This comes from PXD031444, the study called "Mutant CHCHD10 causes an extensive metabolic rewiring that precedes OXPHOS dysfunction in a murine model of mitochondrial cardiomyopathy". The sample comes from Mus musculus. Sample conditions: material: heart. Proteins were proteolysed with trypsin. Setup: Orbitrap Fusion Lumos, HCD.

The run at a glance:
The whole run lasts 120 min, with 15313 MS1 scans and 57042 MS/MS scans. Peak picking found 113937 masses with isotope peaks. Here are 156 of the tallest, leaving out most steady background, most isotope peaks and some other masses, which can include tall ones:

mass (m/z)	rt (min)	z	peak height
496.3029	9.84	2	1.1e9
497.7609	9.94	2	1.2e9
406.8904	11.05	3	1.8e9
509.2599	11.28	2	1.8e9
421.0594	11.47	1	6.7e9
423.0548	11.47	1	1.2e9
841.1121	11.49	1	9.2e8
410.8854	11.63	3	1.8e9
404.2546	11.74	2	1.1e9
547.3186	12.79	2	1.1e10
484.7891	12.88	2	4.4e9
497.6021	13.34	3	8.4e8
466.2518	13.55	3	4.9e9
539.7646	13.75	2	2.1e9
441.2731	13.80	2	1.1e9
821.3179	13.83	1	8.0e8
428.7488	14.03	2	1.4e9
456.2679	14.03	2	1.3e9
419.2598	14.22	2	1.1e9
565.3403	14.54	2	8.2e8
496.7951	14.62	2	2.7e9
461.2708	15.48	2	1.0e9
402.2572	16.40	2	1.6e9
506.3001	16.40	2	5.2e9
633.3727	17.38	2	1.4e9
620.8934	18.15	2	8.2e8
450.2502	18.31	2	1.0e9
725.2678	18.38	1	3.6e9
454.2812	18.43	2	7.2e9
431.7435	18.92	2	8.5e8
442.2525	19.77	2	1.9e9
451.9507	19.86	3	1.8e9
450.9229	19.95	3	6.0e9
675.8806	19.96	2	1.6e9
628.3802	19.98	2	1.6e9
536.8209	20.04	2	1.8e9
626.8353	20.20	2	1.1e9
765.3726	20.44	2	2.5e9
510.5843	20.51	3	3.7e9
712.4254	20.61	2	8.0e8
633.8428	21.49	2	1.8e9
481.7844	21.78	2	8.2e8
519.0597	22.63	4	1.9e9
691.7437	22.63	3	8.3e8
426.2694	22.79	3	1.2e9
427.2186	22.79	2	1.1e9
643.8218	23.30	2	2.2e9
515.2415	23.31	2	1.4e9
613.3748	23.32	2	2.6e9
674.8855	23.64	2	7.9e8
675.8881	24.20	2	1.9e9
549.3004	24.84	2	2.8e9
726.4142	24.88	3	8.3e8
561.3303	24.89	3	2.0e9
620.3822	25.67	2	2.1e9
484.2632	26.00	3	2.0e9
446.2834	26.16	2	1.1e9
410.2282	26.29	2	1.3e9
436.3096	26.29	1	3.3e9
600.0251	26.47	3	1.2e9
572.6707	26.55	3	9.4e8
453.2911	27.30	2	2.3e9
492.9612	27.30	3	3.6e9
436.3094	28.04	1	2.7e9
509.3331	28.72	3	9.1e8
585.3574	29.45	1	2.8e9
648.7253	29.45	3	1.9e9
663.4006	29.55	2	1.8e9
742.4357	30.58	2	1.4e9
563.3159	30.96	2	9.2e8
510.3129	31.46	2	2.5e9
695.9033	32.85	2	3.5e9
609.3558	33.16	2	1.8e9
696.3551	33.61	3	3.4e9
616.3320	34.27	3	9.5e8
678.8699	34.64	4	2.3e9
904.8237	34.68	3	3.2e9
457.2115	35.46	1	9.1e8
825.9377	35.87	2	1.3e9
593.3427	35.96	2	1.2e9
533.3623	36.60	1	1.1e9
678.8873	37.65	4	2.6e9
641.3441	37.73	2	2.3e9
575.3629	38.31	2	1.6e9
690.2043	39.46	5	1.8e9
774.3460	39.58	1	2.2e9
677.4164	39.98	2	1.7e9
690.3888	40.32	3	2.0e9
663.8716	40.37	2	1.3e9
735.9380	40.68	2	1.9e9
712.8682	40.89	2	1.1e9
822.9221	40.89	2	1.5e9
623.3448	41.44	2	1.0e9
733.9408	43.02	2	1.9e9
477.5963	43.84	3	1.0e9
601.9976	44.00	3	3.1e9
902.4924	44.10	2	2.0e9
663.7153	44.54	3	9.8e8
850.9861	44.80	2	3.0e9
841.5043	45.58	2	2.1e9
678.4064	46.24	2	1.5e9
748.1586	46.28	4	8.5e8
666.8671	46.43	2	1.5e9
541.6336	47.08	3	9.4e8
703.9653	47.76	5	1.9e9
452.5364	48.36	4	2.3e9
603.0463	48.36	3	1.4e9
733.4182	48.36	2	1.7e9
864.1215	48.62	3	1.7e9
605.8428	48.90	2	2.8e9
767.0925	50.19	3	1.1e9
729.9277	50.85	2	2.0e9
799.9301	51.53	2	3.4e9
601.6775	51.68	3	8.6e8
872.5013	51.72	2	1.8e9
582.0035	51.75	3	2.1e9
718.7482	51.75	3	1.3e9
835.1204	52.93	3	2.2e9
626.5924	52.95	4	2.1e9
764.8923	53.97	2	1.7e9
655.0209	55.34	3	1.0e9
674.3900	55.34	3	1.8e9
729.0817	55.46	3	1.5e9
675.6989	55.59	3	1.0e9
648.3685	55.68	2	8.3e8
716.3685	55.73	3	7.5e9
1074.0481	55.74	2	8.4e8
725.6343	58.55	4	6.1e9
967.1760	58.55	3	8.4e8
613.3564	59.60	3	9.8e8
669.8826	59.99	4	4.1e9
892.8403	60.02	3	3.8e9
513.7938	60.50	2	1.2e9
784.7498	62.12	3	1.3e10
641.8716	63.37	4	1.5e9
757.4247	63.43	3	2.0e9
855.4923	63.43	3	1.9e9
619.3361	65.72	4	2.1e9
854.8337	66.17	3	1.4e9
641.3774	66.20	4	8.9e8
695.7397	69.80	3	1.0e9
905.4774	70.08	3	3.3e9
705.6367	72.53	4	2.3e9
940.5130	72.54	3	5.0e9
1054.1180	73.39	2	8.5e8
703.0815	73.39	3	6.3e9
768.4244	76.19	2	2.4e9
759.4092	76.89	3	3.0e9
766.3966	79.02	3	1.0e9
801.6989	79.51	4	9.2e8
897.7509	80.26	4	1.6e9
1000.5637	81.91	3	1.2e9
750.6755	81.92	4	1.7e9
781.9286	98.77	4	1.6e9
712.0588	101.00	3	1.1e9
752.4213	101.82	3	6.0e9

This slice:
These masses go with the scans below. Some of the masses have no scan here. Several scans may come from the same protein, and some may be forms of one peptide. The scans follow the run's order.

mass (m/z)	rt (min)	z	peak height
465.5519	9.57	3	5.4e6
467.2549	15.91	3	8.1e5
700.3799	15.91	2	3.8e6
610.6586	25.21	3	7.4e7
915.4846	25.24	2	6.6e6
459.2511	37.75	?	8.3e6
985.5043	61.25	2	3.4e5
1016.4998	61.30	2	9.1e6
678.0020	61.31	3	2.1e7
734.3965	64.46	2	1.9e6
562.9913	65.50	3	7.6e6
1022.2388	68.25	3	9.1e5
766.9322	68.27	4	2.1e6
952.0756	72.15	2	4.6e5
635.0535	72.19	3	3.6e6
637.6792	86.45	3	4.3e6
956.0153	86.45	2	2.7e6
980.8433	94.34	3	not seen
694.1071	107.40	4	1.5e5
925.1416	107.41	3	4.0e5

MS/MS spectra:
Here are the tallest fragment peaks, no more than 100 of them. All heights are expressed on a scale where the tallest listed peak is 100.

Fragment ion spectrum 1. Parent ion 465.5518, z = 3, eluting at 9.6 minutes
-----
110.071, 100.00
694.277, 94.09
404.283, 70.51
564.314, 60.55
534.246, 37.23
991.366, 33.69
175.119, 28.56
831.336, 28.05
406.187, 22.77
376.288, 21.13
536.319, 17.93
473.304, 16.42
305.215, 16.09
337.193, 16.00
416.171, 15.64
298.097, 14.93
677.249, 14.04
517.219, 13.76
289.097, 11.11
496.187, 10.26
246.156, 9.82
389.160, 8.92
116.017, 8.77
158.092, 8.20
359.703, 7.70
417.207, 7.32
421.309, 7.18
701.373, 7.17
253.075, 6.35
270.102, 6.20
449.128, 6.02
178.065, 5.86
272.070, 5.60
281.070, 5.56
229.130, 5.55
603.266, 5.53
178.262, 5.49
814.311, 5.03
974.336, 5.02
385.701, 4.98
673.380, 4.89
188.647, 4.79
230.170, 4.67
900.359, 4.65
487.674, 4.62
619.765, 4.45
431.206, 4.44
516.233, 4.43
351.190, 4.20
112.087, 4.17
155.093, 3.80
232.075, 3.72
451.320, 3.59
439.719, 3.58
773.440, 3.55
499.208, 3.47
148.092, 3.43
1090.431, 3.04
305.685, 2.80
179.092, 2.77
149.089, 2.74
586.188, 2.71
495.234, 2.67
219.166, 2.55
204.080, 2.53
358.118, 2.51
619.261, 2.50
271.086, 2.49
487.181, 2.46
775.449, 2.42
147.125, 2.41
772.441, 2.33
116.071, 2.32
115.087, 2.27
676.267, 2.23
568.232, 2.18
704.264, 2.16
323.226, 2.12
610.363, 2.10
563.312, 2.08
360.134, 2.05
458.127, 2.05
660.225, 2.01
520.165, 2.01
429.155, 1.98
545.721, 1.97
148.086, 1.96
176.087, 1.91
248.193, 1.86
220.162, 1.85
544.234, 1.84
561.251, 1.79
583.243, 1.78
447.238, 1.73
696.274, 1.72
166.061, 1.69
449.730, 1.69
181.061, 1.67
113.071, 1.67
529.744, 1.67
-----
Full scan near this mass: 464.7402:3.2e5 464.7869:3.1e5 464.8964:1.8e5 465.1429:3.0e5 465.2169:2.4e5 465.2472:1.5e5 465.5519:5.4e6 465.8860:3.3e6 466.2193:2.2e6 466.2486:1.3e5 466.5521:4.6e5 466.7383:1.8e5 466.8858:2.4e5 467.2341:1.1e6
Fragment annotation: y1 (175.119) | y2 (246.156) | y3 (406.187) | y4 (534.246) | y5 (694.277) | y6 (831.336) | y6^2+ (416.171) | y7 (991.366) | y7^2+ (496.187) | b1 (404.283) | b2 (564.314) | b3 (701.373) | b3^2+ (351.190) | b4^2+ (431.206) | b5^2+ (495.234) | y1-NH3 (158.092) | y2-NH3 (229.130) | y3-NH3 (389.160) | y4-H2O (516.233) | y4-NH3 (517.219) | y5-NH3 (677.249) | y6-NH3 (814.311) | y7-NH3 (974.336) | y7-NH3^2+ (487.674) | a1 (376.288) | a2 (536.319) | a3 (673.380) | C(+57.02)A-CO internal (204.080) | C(+57.02)A internal (232.075) | C(+57.02)H-CO internal (270.102) | C(+57.02)Q internal (289.097) | C(+57.02)H internal (298.097) | QC(+57.02)A internal (360.134) | C(+57.02)QC(+57.02) internal (449.128) | C(+57.02)HC(+57.02) internal (458.127) | C(+57.02)QC(+57.02)A internal (520.165) | C(+57.02)HC(+57.02)Q internal (586.188) | imm(H) (110.071) | imm(R-NH3) (112.087) | whole tag (305.215)
Candidate sequences:
1) (+304.21)-VC(+57.02)HC(+57.02)QC(+57.02)AR - 99%

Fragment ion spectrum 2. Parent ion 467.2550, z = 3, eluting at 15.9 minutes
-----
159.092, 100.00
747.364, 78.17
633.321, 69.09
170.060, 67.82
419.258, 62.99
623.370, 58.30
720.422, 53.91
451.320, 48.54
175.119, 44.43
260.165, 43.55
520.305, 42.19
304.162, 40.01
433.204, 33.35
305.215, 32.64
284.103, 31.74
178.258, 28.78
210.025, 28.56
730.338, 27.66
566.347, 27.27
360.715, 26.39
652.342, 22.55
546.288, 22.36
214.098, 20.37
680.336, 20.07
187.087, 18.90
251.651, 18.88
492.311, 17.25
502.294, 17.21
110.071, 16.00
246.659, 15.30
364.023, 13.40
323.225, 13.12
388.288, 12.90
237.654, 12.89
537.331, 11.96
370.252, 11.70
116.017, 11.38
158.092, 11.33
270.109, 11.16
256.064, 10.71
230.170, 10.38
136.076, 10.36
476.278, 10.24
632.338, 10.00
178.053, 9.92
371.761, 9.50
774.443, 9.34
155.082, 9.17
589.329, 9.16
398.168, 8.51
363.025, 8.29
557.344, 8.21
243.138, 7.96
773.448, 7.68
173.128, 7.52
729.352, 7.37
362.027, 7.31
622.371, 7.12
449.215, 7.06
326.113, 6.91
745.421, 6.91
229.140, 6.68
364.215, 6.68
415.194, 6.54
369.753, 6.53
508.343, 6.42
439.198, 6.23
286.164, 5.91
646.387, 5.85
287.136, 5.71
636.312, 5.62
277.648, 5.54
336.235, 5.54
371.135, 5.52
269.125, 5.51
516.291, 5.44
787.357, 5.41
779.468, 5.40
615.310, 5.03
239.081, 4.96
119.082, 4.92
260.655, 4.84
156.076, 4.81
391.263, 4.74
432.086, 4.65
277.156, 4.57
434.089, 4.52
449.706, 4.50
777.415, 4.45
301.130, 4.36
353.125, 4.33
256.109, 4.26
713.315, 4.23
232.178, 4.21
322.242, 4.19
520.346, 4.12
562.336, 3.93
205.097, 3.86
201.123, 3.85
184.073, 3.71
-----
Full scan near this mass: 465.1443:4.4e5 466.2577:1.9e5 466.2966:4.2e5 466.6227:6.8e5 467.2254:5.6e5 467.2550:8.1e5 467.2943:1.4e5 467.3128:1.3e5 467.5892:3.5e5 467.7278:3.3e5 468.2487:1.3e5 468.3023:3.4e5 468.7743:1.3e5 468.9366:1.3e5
Fragment annotation: y1 (451.320) | y2 (566.347) | y3 (623.370) | y4 (720.422) | y4^2+ (360.715) | b1 (419.258) | b2 (520.305) | b3 (680.336) | b2-H2O (502.294) | a1 (391.263) | a2 (492.311) | a3 (652.342) | PGD internal (270.109) | whole tag (305.215)
Candidate sequences:
1) (+304.21)-NTC(+57.02)PGDK(+304.21) - 99%

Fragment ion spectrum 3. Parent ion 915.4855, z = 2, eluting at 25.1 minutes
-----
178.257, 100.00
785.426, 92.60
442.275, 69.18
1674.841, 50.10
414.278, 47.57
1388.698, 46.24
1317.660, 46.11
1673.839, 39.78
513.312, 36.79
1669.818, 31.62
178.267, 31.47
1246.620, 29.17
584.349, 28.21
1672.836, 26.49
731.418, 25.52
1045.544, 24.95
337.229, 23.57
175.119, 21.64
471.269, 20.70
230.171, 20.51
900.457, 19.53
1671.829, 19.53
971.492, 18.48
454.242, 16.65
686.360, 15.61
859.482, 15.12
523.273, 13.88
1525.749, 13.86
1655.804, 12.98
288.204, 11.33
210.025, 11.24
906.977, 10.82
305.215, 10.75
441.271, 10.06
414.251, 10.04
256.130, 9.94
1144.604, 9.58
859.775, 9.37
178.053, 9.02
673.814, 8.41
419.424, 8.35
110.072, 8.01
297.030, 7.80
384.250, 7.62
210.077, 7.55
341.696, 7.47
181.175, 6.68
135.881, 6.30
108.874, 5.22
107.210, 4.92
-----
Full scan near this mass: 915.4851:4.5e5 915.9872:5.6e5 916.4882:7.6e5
Fragment annotation: y1 (175.119) | y4 (414.251) | y5 (471.269) | y7 (686.360) | y8 (785.426) | y9 (900.457) | y10 (971.492) | y12 (1246.620) | y13 (1317.660) | y14 (1388.698) | b1 (442.275) | b2 (513.312) | b3 (584.349) | b4 (731.418) | b5 (859.482) | b7 (1045.544) | b7^2+ (523.273) | b8 (1144.604) | y5-NH3 (454.242) | a1 (414.278) | parent-NH3^2+ (906.977) | imm(H) (110.072) | whole tag (305.215)
Candidate sequences:
1) (+304.21)-HAAFQADVSQGPAAR - 99%

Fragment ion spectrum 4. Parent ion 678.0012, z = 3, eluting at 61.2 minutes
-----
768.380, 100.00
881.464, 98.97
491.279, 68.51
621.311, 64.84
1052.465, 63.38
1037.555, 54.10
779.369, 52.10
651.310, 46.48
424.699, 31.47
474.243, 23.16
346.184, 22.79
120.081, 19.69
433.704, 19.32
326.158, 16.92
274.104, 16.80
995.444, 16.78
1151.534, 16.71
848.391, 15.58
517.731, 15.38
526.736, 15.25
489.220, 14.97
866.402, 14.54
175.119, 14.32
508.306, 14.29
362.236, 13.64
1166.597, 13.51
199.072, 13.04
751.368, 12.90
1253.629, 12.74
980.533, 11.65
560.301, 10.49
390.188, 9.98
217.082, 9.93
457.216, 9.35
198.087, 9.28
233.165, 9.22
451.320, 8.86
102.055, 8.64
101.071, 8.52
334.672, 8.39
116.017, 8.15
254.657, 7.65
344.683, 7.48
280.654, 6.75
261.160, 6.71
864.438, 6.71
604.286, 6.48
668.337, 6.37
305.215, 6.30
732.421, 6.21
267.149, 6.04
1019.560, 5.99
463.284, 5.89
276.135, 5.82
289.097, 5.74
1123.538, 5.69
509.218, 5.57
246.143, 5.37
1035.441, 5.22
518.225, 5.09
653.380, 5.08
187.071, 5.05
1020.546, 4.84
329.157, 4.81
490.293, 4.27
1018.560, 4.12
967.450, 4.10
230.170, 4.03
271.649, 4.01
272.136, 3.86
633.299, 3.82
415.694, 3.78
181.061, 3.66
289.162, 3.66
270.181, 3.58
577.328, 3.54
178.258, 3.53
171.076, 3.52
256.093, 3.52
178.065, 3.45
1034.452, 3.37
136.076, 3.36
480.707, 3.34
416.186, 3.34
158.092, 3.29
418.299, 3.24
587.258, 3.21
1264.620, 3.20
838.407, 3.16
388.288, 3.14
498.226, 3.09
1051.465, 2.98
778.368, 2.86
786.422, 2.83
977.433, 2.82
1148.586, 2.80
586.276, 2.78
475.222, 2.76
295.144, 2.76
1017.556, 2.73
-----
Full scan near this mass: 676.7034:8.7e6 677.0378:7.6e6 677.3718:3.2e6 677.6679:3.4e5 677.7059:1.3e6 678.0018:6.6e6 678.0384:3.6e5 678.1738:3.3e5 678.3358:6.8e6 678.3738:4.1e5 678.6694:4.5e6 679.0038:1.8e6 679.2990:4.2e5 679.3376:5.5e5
Fragment annotation: y1 (175.119) | y2 (289.162) | y3 (346.184) | y4 (474.243) | y5 (621.311) | y6 (768.380) | y7 (881.464) | y8 (980.533) | y9 (1037.555) | y10 (1166.597) | y11 (1253.629) | b1 (362.236) | b2 (491.279) | b3 (651.310) | b4 (779.369) | b5 (866.402) | b6 (995.444) | b7 (1052.465) | b8 (1151.534) | b9 (1264.620) | y1-NH3 (158.092) | y2-NH3 (272.136) | y3-NH3 (329.157) | y4-NH3 (457.216) | y5-NH3 (604.286) | y7-NH3 (864.438) | y10-H2O (1148.586) | b3-H2O (633.299) | b5-H2O (848.391) | b6-H2O (977.433) | b7-H2O (1034.452) | b7-NH3 (1035.441) | a2 (463.284) | a5 (838.407) | a6 (967.450) | a8 (1123.538) | EG internal (187.071) | SE-H2O internal (199.072) | SE internal (217.082) | LF-CO internal (233.165) | SEG-H2O internal (256.093) | LF internal (261.160) | FF-CO internal (267.149) | GVL internal (270.181) | SEG internal (274.104) | FQ internal (276.135) | C(+57.02)Q internal (289.097) | FF internal (295.144) | imm(Q) (101.071) | imm(E) (102.055) | imm(F) (120.081) | whole tag (305.215)
Candidate sequences:
1) (+304.21)-GEC(+57.02)QSEGVLFFQGNR - 99%

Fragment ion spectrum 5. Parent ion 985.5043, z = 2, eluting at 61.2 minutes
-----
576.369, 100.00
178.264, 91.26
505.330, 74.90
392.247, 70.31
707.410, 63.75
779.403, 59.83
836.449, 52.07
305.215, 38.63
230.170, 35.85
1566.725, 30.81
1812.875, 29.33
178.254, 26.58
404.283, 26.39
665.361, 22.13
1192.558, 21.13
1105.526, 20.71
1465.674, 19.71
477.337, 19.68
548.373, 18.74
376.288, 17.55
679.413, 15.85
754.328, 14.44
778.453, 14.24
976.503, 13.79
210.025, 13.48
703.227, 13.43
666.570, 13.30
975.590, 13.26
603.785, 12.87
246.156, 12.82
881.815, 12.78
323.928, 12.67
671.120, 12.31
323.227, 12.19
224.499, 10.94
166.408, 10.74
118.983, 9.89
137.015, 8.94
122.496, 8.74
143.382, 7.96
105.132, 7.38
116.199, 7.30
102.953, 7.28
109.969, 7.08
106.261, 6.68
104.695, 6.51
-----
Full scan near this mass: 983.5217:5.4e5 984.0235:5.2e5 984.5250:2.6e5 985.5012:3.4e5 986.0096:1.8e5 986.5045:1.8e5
Fragment annotation: y2 (246.156) | y7 (779.403) | y10 (1105.526) | y11 (1192.558) | y13 (1465.674) | y14 (1566.725) | b1 (404.283) | b2 (505.330) | b3 (665.361) | b4 (778.453) | a1 (376.288) | a2 (477.337) | parent-H2O^2+ (976.503) | whole tag (305.215)
Candidate sequences:
1) (+304.21)-VTC(+57.02)ISPNDVSFAEAR - 99%

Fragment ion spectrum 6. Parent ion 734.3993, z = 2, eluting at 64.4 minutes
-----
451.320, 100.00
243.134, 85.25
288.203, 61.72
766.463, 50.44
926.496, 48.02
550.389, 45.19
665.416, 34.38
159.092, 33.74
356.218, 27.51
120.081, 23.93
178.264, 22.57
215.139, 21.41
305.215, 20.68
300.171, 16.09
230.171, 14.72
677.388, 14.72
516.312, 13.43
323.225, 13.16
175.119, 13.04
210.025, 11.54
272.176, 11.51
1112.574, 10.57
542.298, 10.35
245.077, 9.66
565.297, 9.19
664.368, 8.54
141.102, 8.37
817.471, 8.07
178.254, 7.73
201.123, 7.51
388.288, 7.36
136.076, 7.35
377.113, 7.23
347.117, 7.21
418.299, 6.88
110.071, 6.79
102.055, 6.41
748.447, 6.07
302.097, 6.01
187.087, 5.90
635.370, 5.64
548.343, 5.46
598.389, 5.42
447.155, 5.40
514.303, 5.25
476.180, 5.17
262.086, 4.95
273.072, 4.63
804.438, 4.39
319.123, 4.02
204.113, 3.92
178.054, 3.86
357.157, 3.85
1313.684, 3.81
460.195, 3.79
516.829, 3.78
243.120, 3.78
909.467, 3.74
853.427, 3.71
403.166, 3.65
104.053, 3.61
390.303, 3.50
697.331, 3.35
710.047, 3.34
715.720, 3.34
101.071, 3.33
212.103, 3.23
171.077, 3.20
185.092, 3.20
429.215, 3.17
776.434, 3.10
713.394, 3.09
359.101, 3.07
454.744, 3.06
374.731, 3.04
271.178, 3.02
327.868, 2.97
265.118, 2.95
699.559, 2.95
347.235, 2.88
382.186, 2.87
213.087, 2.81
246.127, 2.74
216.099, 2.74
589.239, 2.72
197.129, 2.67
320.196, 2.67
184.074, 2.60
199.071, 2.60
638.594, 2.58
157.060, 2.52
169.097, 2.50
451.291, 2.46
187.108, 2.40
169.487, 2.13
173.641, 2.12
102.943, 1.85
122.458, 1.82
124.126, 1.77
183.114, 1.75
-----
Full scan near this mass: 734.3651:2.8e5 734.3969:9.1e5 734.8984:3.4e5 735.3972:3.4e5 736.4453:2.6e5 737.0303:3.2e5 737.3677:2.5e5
Fragment annotation: y1 (451.320) | y2 (550.389) | y3 (665.416) | y4 (766.463) | y5 (926.496) | y6 (1112.574) | b2 (243.134) | b3 (356.218) | b4 (542.298) | y4-H2O (748.447) | y4-H2O^2+ (374.731) | y5-NH3 (909.467) | y5-H2O^2+ (454.744) | a2 (215.139) | a4 (514.303) | C(+57.02)T internal (262.086) | LW-CO internal (272.176) | LW internal (300.171) | WC(+57.02)-CO internal (319.123) | WC(+57.02) internal (347.117) | C(+57.02)TD-H2O internal (359.101) | C(+57.02)TD internal (377.113) | ELW internal (429.215) | C(+57.02)TDV internal (476.180) | imm(E) (102.055) | imm(W) (159.092) | whole tag (305.215)
Candidate sequences:
1) LELWC(+57.02)TDVK(+304.21) - 99%

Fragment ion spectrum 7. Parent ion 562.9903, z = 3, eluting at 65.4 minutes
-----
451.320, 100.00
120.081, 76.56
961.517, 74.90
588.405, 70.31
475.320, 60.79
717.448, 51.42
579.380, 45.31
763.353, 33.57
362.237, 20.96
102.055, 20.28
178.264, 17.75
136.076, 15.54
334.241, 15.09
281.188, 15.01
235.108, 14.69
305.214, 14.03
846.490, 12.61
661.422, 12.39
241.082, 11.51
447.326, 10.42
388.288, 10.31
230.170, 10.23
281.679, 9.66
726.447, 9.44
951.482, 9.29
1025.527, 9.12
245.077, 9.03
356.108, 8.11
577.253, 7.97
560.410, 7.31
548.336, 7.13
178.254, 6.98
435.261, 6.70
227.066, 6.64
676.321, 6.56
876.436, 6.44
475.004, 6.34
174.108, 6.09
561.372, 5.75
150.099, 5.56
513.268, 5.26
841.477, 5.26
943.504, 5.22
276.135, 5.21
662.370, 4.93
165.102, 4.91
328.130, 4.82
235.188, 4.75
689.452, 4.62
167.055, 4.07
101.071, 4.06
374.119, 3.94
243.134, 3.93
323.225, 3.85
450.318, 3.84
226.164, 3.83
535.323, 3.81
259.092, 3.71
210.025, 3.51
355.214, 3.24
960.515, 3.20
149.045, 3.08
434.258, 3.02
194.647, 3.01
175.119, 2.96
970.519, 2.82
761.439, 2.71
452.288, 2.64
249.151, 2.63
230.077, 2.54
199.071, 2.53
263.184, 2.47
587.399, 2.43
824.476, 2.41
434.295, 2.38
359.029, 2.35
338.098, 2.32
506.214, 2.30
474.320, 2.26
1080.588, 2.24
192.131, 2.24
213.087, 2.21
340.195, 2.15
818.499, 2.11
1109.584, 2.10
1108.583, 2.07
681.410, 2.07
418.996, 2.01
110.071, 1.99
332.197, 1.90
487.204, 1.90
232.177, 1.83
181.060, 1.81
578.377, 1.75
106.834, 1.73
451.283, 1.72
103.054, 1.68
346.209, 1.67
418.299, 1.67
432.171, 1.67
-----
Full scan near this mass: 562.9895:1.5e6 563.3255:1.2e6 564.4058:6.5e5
Fragment annotation: y1 (451.320) | y1^2+ (226.164) | y2 (579.380) | y3 (726.447) | y4 (841.477) | y5 (970.519) | b1 (362.237) | b2 (475.320) | b3 (588.405) | b4 (717.448) | b5 (846.490) | b6 (961.517) | b7 (1108.583) | y1-NH3 (434.295) | y2-H2O (561.372) | y2-NH3^2+ (281.679) | y3-NH3^2+ (355.214) | b6-H2O (943.504) | a1 (334.241) | a2 (447.326) | a3 (560.410) | a4 (689.452) | a5 (818.499) | a7 (1080.588) | ED-H2O internal (227.066) | EE-H2O internal (241.082) | LE internal (243.134) | ED internal (245.077) | EE internal (259.092) | FQ internal (276.135) | EED-H2O internal (356.108) | EED internal (374.119) | LEED internal (487.204) | imm(Q) (101.071) | imm(E) (102.055) | imm(F) (120.081) | whole tag (305.214) | b7 13C (1109.584)
Candidate sequences:
1) (+304.21)-GLLEEDFQK(+304.21) - 99%

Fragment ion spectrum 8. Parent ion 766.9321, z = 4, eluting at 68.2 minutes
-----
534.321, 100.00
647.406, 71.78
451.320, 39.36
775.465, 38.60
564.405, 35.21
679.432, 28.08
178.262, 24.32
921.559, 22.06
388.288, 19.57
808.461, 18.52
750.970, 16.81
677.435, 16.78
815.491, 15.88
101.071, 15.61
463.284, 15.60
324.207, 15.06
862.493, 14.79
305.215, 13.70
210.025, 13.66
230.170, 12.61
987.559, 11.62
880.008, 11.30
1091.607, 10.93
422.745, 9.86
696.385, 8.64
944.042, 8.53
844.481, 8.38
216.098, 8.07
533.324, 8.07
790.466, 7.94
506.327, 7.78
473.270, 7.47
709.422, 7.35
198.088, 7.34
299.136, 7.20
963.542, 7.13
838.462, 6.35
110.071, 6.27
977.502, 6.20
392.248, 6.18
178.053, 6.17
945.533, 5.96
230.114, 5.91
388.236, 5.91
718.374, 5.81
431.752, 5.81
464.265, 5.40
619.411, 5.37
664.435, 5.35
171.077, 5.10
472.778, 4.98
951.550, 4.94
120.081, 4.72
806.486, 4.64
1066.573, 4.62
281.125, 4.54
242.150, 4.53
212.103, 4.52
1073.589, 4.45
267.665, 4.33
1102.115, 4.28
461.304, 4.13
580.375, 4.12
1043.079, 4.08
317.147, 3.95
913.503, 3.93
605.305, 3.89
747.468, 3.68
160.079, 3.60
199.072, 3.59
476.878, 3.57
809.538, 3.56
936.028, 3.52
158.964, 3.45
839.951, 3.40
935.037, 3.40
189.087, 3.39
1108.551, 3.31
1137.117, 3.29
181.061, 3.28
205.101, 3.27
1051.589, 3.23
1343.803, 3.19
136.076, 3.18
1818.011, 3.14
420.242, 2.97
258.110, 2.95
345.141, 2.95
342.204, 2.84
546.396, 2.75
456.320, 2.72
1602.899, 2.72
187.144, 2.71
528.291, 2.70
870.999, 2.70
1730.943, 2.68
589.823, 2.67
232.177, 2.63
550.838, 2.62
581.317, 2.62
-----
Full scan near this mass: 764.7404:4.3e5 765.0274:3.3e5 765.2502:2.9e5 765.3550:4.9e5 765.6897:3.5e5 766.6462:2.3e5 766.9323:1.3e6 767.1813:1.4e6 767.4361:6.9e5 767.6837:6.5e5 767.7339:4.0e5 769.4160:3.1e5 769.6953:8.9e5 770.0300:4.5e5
Fragment annotation: y1 (451.320) | y2 (564.405) | y3 (679.432) | y5 (921.559) | y6^2+ (677.435) | y7^2+ (750.970) | y8^2+ (815.491) | y9^2+ (880.008) | y10^2+ (944.042) | y11^2+ (987.559) | y12^2+ (1051.589) | y13^2+ (1102.115) | b1 (392.248) | b2 (463.284) | b3 (534.321) | b4 (647.406) | b5 (775.465) | b6 (862.493) | b7 (963.542) | b8 (1091.607) | y2-H2O (546.396) | y4-H2O (790.466) | y8-H2O^2+ (806.486) | y9-H2O^2+ (870.999) | y10-H2O^2+ (935.037) | y12-NH3^2+ (1043.079) | y14-NH3^2+ (1137.117) | b7-H2O (945.533) | b8-H2O (1073.589) | a3 (506.327) | a4 (619.411) | a5 (747.468) | ST-H2O internal (171.077) | ST internal (189.087) | QS-H2O internal (198.088) | TQ-H2O internal (212.103) | QS internal (216.098) | TQ internal (230.114) | LQ internal (242.150) | QE internal (258.110) | QST-H2O internal (299.136) | QST internal (317.147) | SQE internal (345.141) | FK(+304.21) internal (580.375) | EFK(+304.21) internal (709.422) | EEFK(+304.21) internal (838.462) | imm(Q) (101.071) | imm(F) (120.081) | whole tag (305.215)
Candidate sequences:
1) (+304.21)-SAALQSTQSQEEFK(+304.21)LEDLK(+304.21) - 99%

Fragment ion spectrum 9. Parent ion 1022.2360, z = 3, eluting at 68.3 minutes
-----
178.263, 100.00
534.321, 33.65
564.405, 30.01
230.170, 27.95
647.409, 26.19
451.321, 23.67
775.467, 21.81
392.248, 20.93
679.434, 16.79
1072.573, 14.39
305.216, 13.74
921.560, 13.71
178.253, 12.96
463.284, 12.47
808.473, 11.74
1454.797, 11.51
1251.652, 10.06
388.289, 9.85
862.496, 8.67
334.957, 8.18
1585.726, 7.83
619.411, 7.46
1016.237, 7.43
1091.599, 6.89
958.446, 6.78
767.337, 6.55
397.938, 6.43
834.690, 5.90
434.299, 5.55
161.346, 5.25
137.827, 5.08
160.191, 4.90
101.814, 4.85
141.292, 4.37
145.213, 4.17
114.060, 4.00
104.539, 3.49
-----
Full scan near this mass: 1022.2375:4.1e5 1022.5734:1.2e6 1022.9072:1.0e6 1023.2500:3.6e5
The same neutral mass as scan 8, in a different charge state and at about the same time. The peaks in common include scan 8's b4, b5, b6, b8, y1, y2, y3 and y5.
Fragment annotation: y1 (451.321) | y2 (564.405) | y3 (679.434) | y4 (808.473) | y5 (921.560) | b1 (392.248) | b2 (463.284) | b3 (534.321) | b4 (647.409) | b5 (775.467) | b6 (862.496) | b8 (1091.599) | b14^2+ (1072.573) | y1-NH3 (434.299) | a4 (619.411) | parent-H2O^3+ (1016.237) | whole tag (305.216)
Candidate sequences:
1) (+304.21)-SAALQSTQSQEEFK(+304.21)LEDLK(+304.21) - 99%

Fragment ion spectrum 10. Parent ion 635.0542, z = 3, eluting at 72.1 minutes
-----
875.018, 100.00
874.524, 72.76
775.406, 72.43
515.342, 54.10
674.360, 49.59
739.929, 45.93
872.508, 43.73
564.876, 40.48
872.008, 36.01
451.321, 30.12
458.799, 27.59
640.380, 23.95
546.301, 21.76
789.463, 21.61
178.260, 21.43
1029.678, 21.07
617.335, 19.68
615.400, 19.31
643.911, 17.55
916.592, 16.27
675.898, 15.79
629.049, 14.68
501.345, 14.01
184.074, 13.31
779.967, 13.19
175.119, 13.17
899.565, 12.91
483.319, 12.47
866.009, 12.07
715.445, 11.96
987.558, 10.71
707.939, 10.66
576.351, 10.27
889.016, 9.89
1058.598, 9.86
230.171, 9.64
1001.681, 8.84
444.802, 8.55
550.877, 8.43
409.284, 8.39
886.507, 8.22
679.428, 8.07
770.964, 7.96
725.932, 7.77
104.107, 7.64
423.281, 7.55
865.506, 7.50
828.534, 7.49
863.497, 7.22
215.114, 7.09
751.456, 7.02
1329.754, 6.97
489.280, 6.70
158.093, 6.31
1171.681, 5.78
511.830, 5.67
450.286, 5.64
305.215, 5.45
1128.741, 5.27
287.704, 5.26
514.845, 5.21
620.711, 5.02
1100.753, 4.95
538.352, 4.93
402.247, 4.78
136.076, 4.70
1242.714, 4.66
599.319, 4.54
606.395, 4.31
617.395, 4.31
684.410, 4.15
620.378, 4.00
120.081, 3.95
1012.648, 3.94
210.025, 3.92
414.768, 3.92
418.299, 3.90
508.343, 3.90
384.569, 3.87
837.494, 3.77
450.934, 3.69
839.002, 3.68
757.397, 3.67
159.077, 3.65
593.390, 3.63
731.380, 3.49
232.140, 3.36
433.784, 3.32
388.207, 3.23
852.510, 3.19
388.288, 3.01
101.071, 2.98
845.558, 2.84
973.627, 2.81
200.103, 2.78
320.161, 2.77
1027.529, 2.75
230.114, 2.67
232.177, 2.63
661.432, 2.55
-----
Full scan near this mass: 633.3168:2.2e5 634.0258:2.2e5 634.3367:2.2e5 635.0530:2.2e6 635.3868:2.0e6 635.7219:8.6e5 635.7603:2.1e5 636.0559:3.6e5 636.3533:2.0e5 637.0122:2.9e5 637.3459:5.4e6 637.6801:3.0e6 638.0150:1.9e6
Fragment annotation: y1 (175.119) | y2 (232.140) | y4 (402.247) | y5 (489.280) | y6 (546.301) | y7 (617.335) | y8 (674.360) | y9 (775.406) | y9^2+ (388.207) | y11 (987.558) | y12 (1058.598) | y13 (1171.681) | y14 (1242.714) | y15 (1329.754) | b1 (418.299) | b2^2+ (287.704) | b3 (661.432) | b5 (845.558) | b5^2+ (423.281) | b6 (916.592) | b6^2+ (458.799) | b7 (1029.678) | b7^2+ (515.342) | b8 (1128.741) | b8^2+ (564.876) | b9^2+ (615.400) | b10^2+ (643.911) | b11^2+ (679.428) | b12^2+ (707.939) | b13^2+ (751.456) | b14^2+ (779.967) | y1-NH3 (158.093) | y2-NH3 (215.114) | y9-H2O (757.397) | b4-NH3 (715.445) | b5-NH3 (828.534) | b5-NH3^2+ (414.768) | b6-NH3 (899.565) | b6-NH3^2+ (450.286) | b7-NH3 (1012.648) | b9-H2O^2+ (606.395) | b14-H2O^2+ (770.964) | a7 (1001.681) | a8 (1100.753) | parent-H2O^3+ (629.049) | SA internal (159.077) | TGA internal (230.114) | whole tag (305.215)
Candidate sequences:
1) (+304.21)-LRSALALVTGAGSGIGR - 99%

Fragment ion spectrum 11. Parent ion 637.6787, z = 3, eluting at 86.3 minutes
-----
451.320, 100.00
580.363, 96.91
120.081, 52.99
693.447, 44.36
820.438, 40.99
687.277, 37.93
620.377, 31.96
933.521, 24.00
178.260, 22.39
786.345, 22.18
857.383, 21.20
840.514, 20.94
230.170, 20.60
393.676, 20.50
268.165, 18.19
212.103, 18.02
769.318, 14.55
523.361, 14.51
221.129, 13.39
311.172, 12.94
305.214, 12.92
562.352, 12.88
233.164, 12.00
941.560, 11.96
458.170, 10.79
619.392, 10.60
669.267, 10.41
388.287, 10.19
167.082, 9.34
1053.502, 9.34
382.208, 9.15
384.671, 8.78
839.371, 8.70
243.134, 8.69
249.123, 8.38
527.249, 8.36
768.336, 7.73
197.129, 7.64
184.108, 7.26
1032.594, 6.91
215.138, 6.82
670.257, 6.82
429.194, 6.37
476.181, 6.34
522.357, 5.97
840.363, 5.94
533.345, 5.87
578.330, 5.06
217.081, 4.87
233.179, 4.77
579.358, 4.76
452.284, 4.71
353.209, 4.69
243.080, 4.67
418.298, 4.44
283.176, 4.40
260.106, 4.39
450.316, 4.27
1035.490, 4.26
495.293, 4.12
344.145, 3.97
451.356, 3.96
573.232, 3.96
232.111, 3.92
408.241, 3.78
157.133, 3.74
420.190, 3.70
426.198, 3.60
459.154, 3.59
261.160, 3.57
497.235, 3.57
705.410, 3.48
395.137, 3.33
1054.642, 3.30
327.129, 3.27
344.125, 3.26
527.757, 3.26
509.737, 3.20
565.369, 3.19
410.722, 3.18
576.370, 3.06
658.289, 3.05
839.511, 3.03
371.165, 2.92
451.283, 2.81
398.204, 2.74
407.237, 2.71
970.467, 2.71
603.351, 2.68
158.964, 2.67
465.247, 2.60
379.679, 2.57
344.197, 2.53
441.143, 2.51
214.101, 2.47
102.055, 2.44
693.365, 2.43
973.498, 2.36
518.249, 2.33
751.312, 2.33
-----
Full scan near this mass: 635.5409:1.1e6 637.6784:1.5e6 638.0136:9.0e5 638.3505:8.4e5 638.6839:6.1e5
Fragment annotation: y1 (451.320) | y2 (580.363) | y3 (693.447) | y4 (840.514) | y5 (941.560) | y6 (1054.642) | b2 (260.106) | b4 (476.181) | b5 (573.232) | b6 (687.277) | b7 (786.345) | b8 (857.383) | b9 (970.467) | y2-H2O (562.352) | b2-NH3 (243.080) | b3-NH3 (344.125) | b4-H2O (458.170) | b4-NH3 (459.154) | b6-H2O (669.267) | b7-H2O (768.336) | b7-NH3 (769.318) | b8-H2O (839.371) | b8-NH3 (840.363) | b10-H2O (1053.502) | a2 (232.111) | PN-CO internal (184.108) | LT-H2O internal (197.129) | PN internal (212.103) | LT internal (215.138) | TD internal (217.081) | TF-CO internal (221.129) | FL-CO internal (233.164) | LE internal (243.134) | TF internal (249.123) | FL internal (261.160) | PNV internal (311.172) | DPN internal (327.129) | PNVA internal (382.208) | DPNV internal (426.198) | PNVAL internal (495.293) | imm(E) (102.055) | imm(F) (120.081) | whole tag (305.214)
Candidate sequences:
1) QMTDPNVALTFLEK(+304.21) - 99%

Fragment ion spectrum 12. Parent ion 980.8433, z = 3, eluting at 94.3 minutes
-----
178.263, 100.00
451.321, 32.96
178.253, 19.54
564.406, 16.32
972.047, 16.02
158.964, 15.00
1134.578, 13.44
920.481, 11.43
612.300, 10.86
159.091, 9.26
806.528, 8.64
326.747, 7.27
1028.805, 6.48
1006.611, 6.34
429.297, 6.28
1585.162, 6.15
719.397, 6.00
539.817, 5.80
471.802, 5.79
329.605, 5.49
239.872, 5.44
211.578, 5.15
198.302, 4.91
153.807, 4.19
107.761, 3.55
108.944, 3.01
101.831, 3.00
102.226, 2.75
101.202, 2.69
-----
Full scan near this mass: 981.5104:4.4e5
Fragment annotation: y1 (451.321) | y2 (564.406) | y4 (806.528) | y6 (1006.611) | b6 (920.481) | b8 (1134.578) | imm(W) (159.091)
Candidate sequences:
1) (+304.21)-GVEGSWVDIC(+57.02)NNPAMEAEILK(+304.21) - 90%

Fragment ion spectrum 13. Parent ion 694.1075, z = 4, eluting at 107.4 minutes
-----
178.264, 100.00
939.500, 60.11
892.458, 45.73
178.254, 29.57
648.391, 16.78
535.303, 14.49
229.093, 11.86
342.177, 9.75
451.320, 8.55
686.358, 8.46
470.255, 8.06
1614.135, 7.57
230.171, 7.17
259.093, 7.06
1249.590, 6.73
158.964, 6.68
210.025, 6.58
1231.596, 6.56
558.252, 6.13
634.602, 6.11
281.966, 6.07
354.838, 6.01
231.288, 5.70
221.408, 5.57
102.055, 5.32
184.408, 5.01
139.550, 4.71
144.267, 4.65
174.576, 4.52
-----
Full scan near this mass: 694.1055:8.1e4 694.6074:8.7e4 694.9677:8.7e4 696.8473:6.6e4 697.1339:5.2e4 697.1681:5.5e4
Fragment annotation: y6 (686.358) | y9 (939.500) | y9^2+ (470.255) | b2 (535.303) | b3 (648.391) | b5 (892.458) | b8 (1249.590) | b8-H2O (1231.596) | LNN internal (342.177) | imm(E) (102.055)
Candidate sequences:
1) (+304.21)-ETIEDVEEMLNNLPGVTSVHSR - 90%

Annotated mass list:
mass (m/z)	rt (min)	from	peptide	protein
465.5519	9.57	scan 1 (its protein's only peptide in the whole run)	(+304.21)-VC(+57.02)HC(+57.02)QC(+57.02)AR	Retn (rests on one peptide)
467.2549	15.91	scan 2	(+304.21)-NTC(+57.02)PGDK(+304.21)	Shmt1
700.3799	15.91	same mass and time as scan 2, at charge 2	(+304.21)-NTC(+57.02)PGDK(+304.21)	Shmt1
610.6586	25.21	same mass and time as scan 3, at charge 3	(+304.21)-HAAFQADVSQGPAAR	Hsd17b8
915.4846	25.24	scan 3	(+304.21)-HAAFQADVSQGPAAR	Hsd17b8
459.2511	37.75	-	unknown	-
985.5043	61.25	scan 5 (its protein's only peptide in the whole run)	(+304.21)-VTC(+57.02)ISPNDVSFAEAR	Tbcd (rests on one peptide)
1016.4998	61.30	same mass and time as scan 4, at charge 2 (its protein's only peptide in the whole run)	(+304.21)-GEC(+57.02)QSEGVLFFQGNR	Hpx (rests on one peptide)
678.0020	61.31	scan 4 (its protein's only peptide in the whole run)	(+304.21)-GEC(+57.02)QSEGVLFFQGNR	Hpx (rests on one peptide)
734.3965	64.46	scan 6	LELWC(+57.02)TDVK(+304.21)	Psmd13
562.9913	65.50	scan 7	(+304.21)-GLLEEDFQK(+304.21)	Shmt1
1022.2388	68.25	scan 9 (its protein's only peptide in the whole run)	(+304.21)-SAALQSTQSQEEFK(+304.21)LEDLK(+304.21)	Aida (rests on one peptide)
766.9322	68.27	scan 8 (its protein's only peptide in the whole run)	(+304.21)-SAALQSTQSQEEFK(+304.21)LEDLK(+304.21)	Aida (rests on one peptide)
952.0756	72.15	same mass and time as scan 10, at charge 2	(+304.21)-LRSALALVTGAGSGIGR	Hsd17b8
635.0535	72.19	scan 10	(+304.21)-LRSALALVTGAGSGIGR	Hsd17b8
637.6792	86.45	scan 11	QMTDPNVALTFLEK(+304.21)	Psmd13
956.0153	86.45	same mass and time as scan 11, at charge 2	QMTDPNVALTFLEK(+304.21)	Psmd13
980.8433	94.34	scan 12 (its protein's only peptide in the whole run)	(+304.21)-GVEGSWVDIC(+57.02)NNPAMEAEILK(+304.21)	Acsl4 (rests on one peptide)
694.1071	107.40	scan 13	(+304.21)-ETIEDVEEMLNNLPGVTSVHSR	Psmd13
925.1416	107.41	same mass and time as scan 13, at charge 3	(+304.21)-ETIEDVEEMLNNLPGVTSVHSR	Psmd13

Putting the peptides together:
- Scans 2 and 7: 2 peptides of Serine hydroxymethyltransferase, cytosolic (Shmt1, P50431). These scans cover residues 381-387 and 406-414 of its 478 residues.
- Scans 3 and 10: 2 peptides of (3R)-3-hydroxyacyl-CoA dehydrogenase (Hsd17b8, P50171). These scans cover residues 7-23 and 67-81 of its 259 residues.
- Scans 6, 11 and 13: 3 peptides of 26S proteasome non-ATPase regulatory subunit 13 (Psmd13, Q9WVJ2). These scans cover residues 86-99, 133-154 and 353-361 of its 376 residues.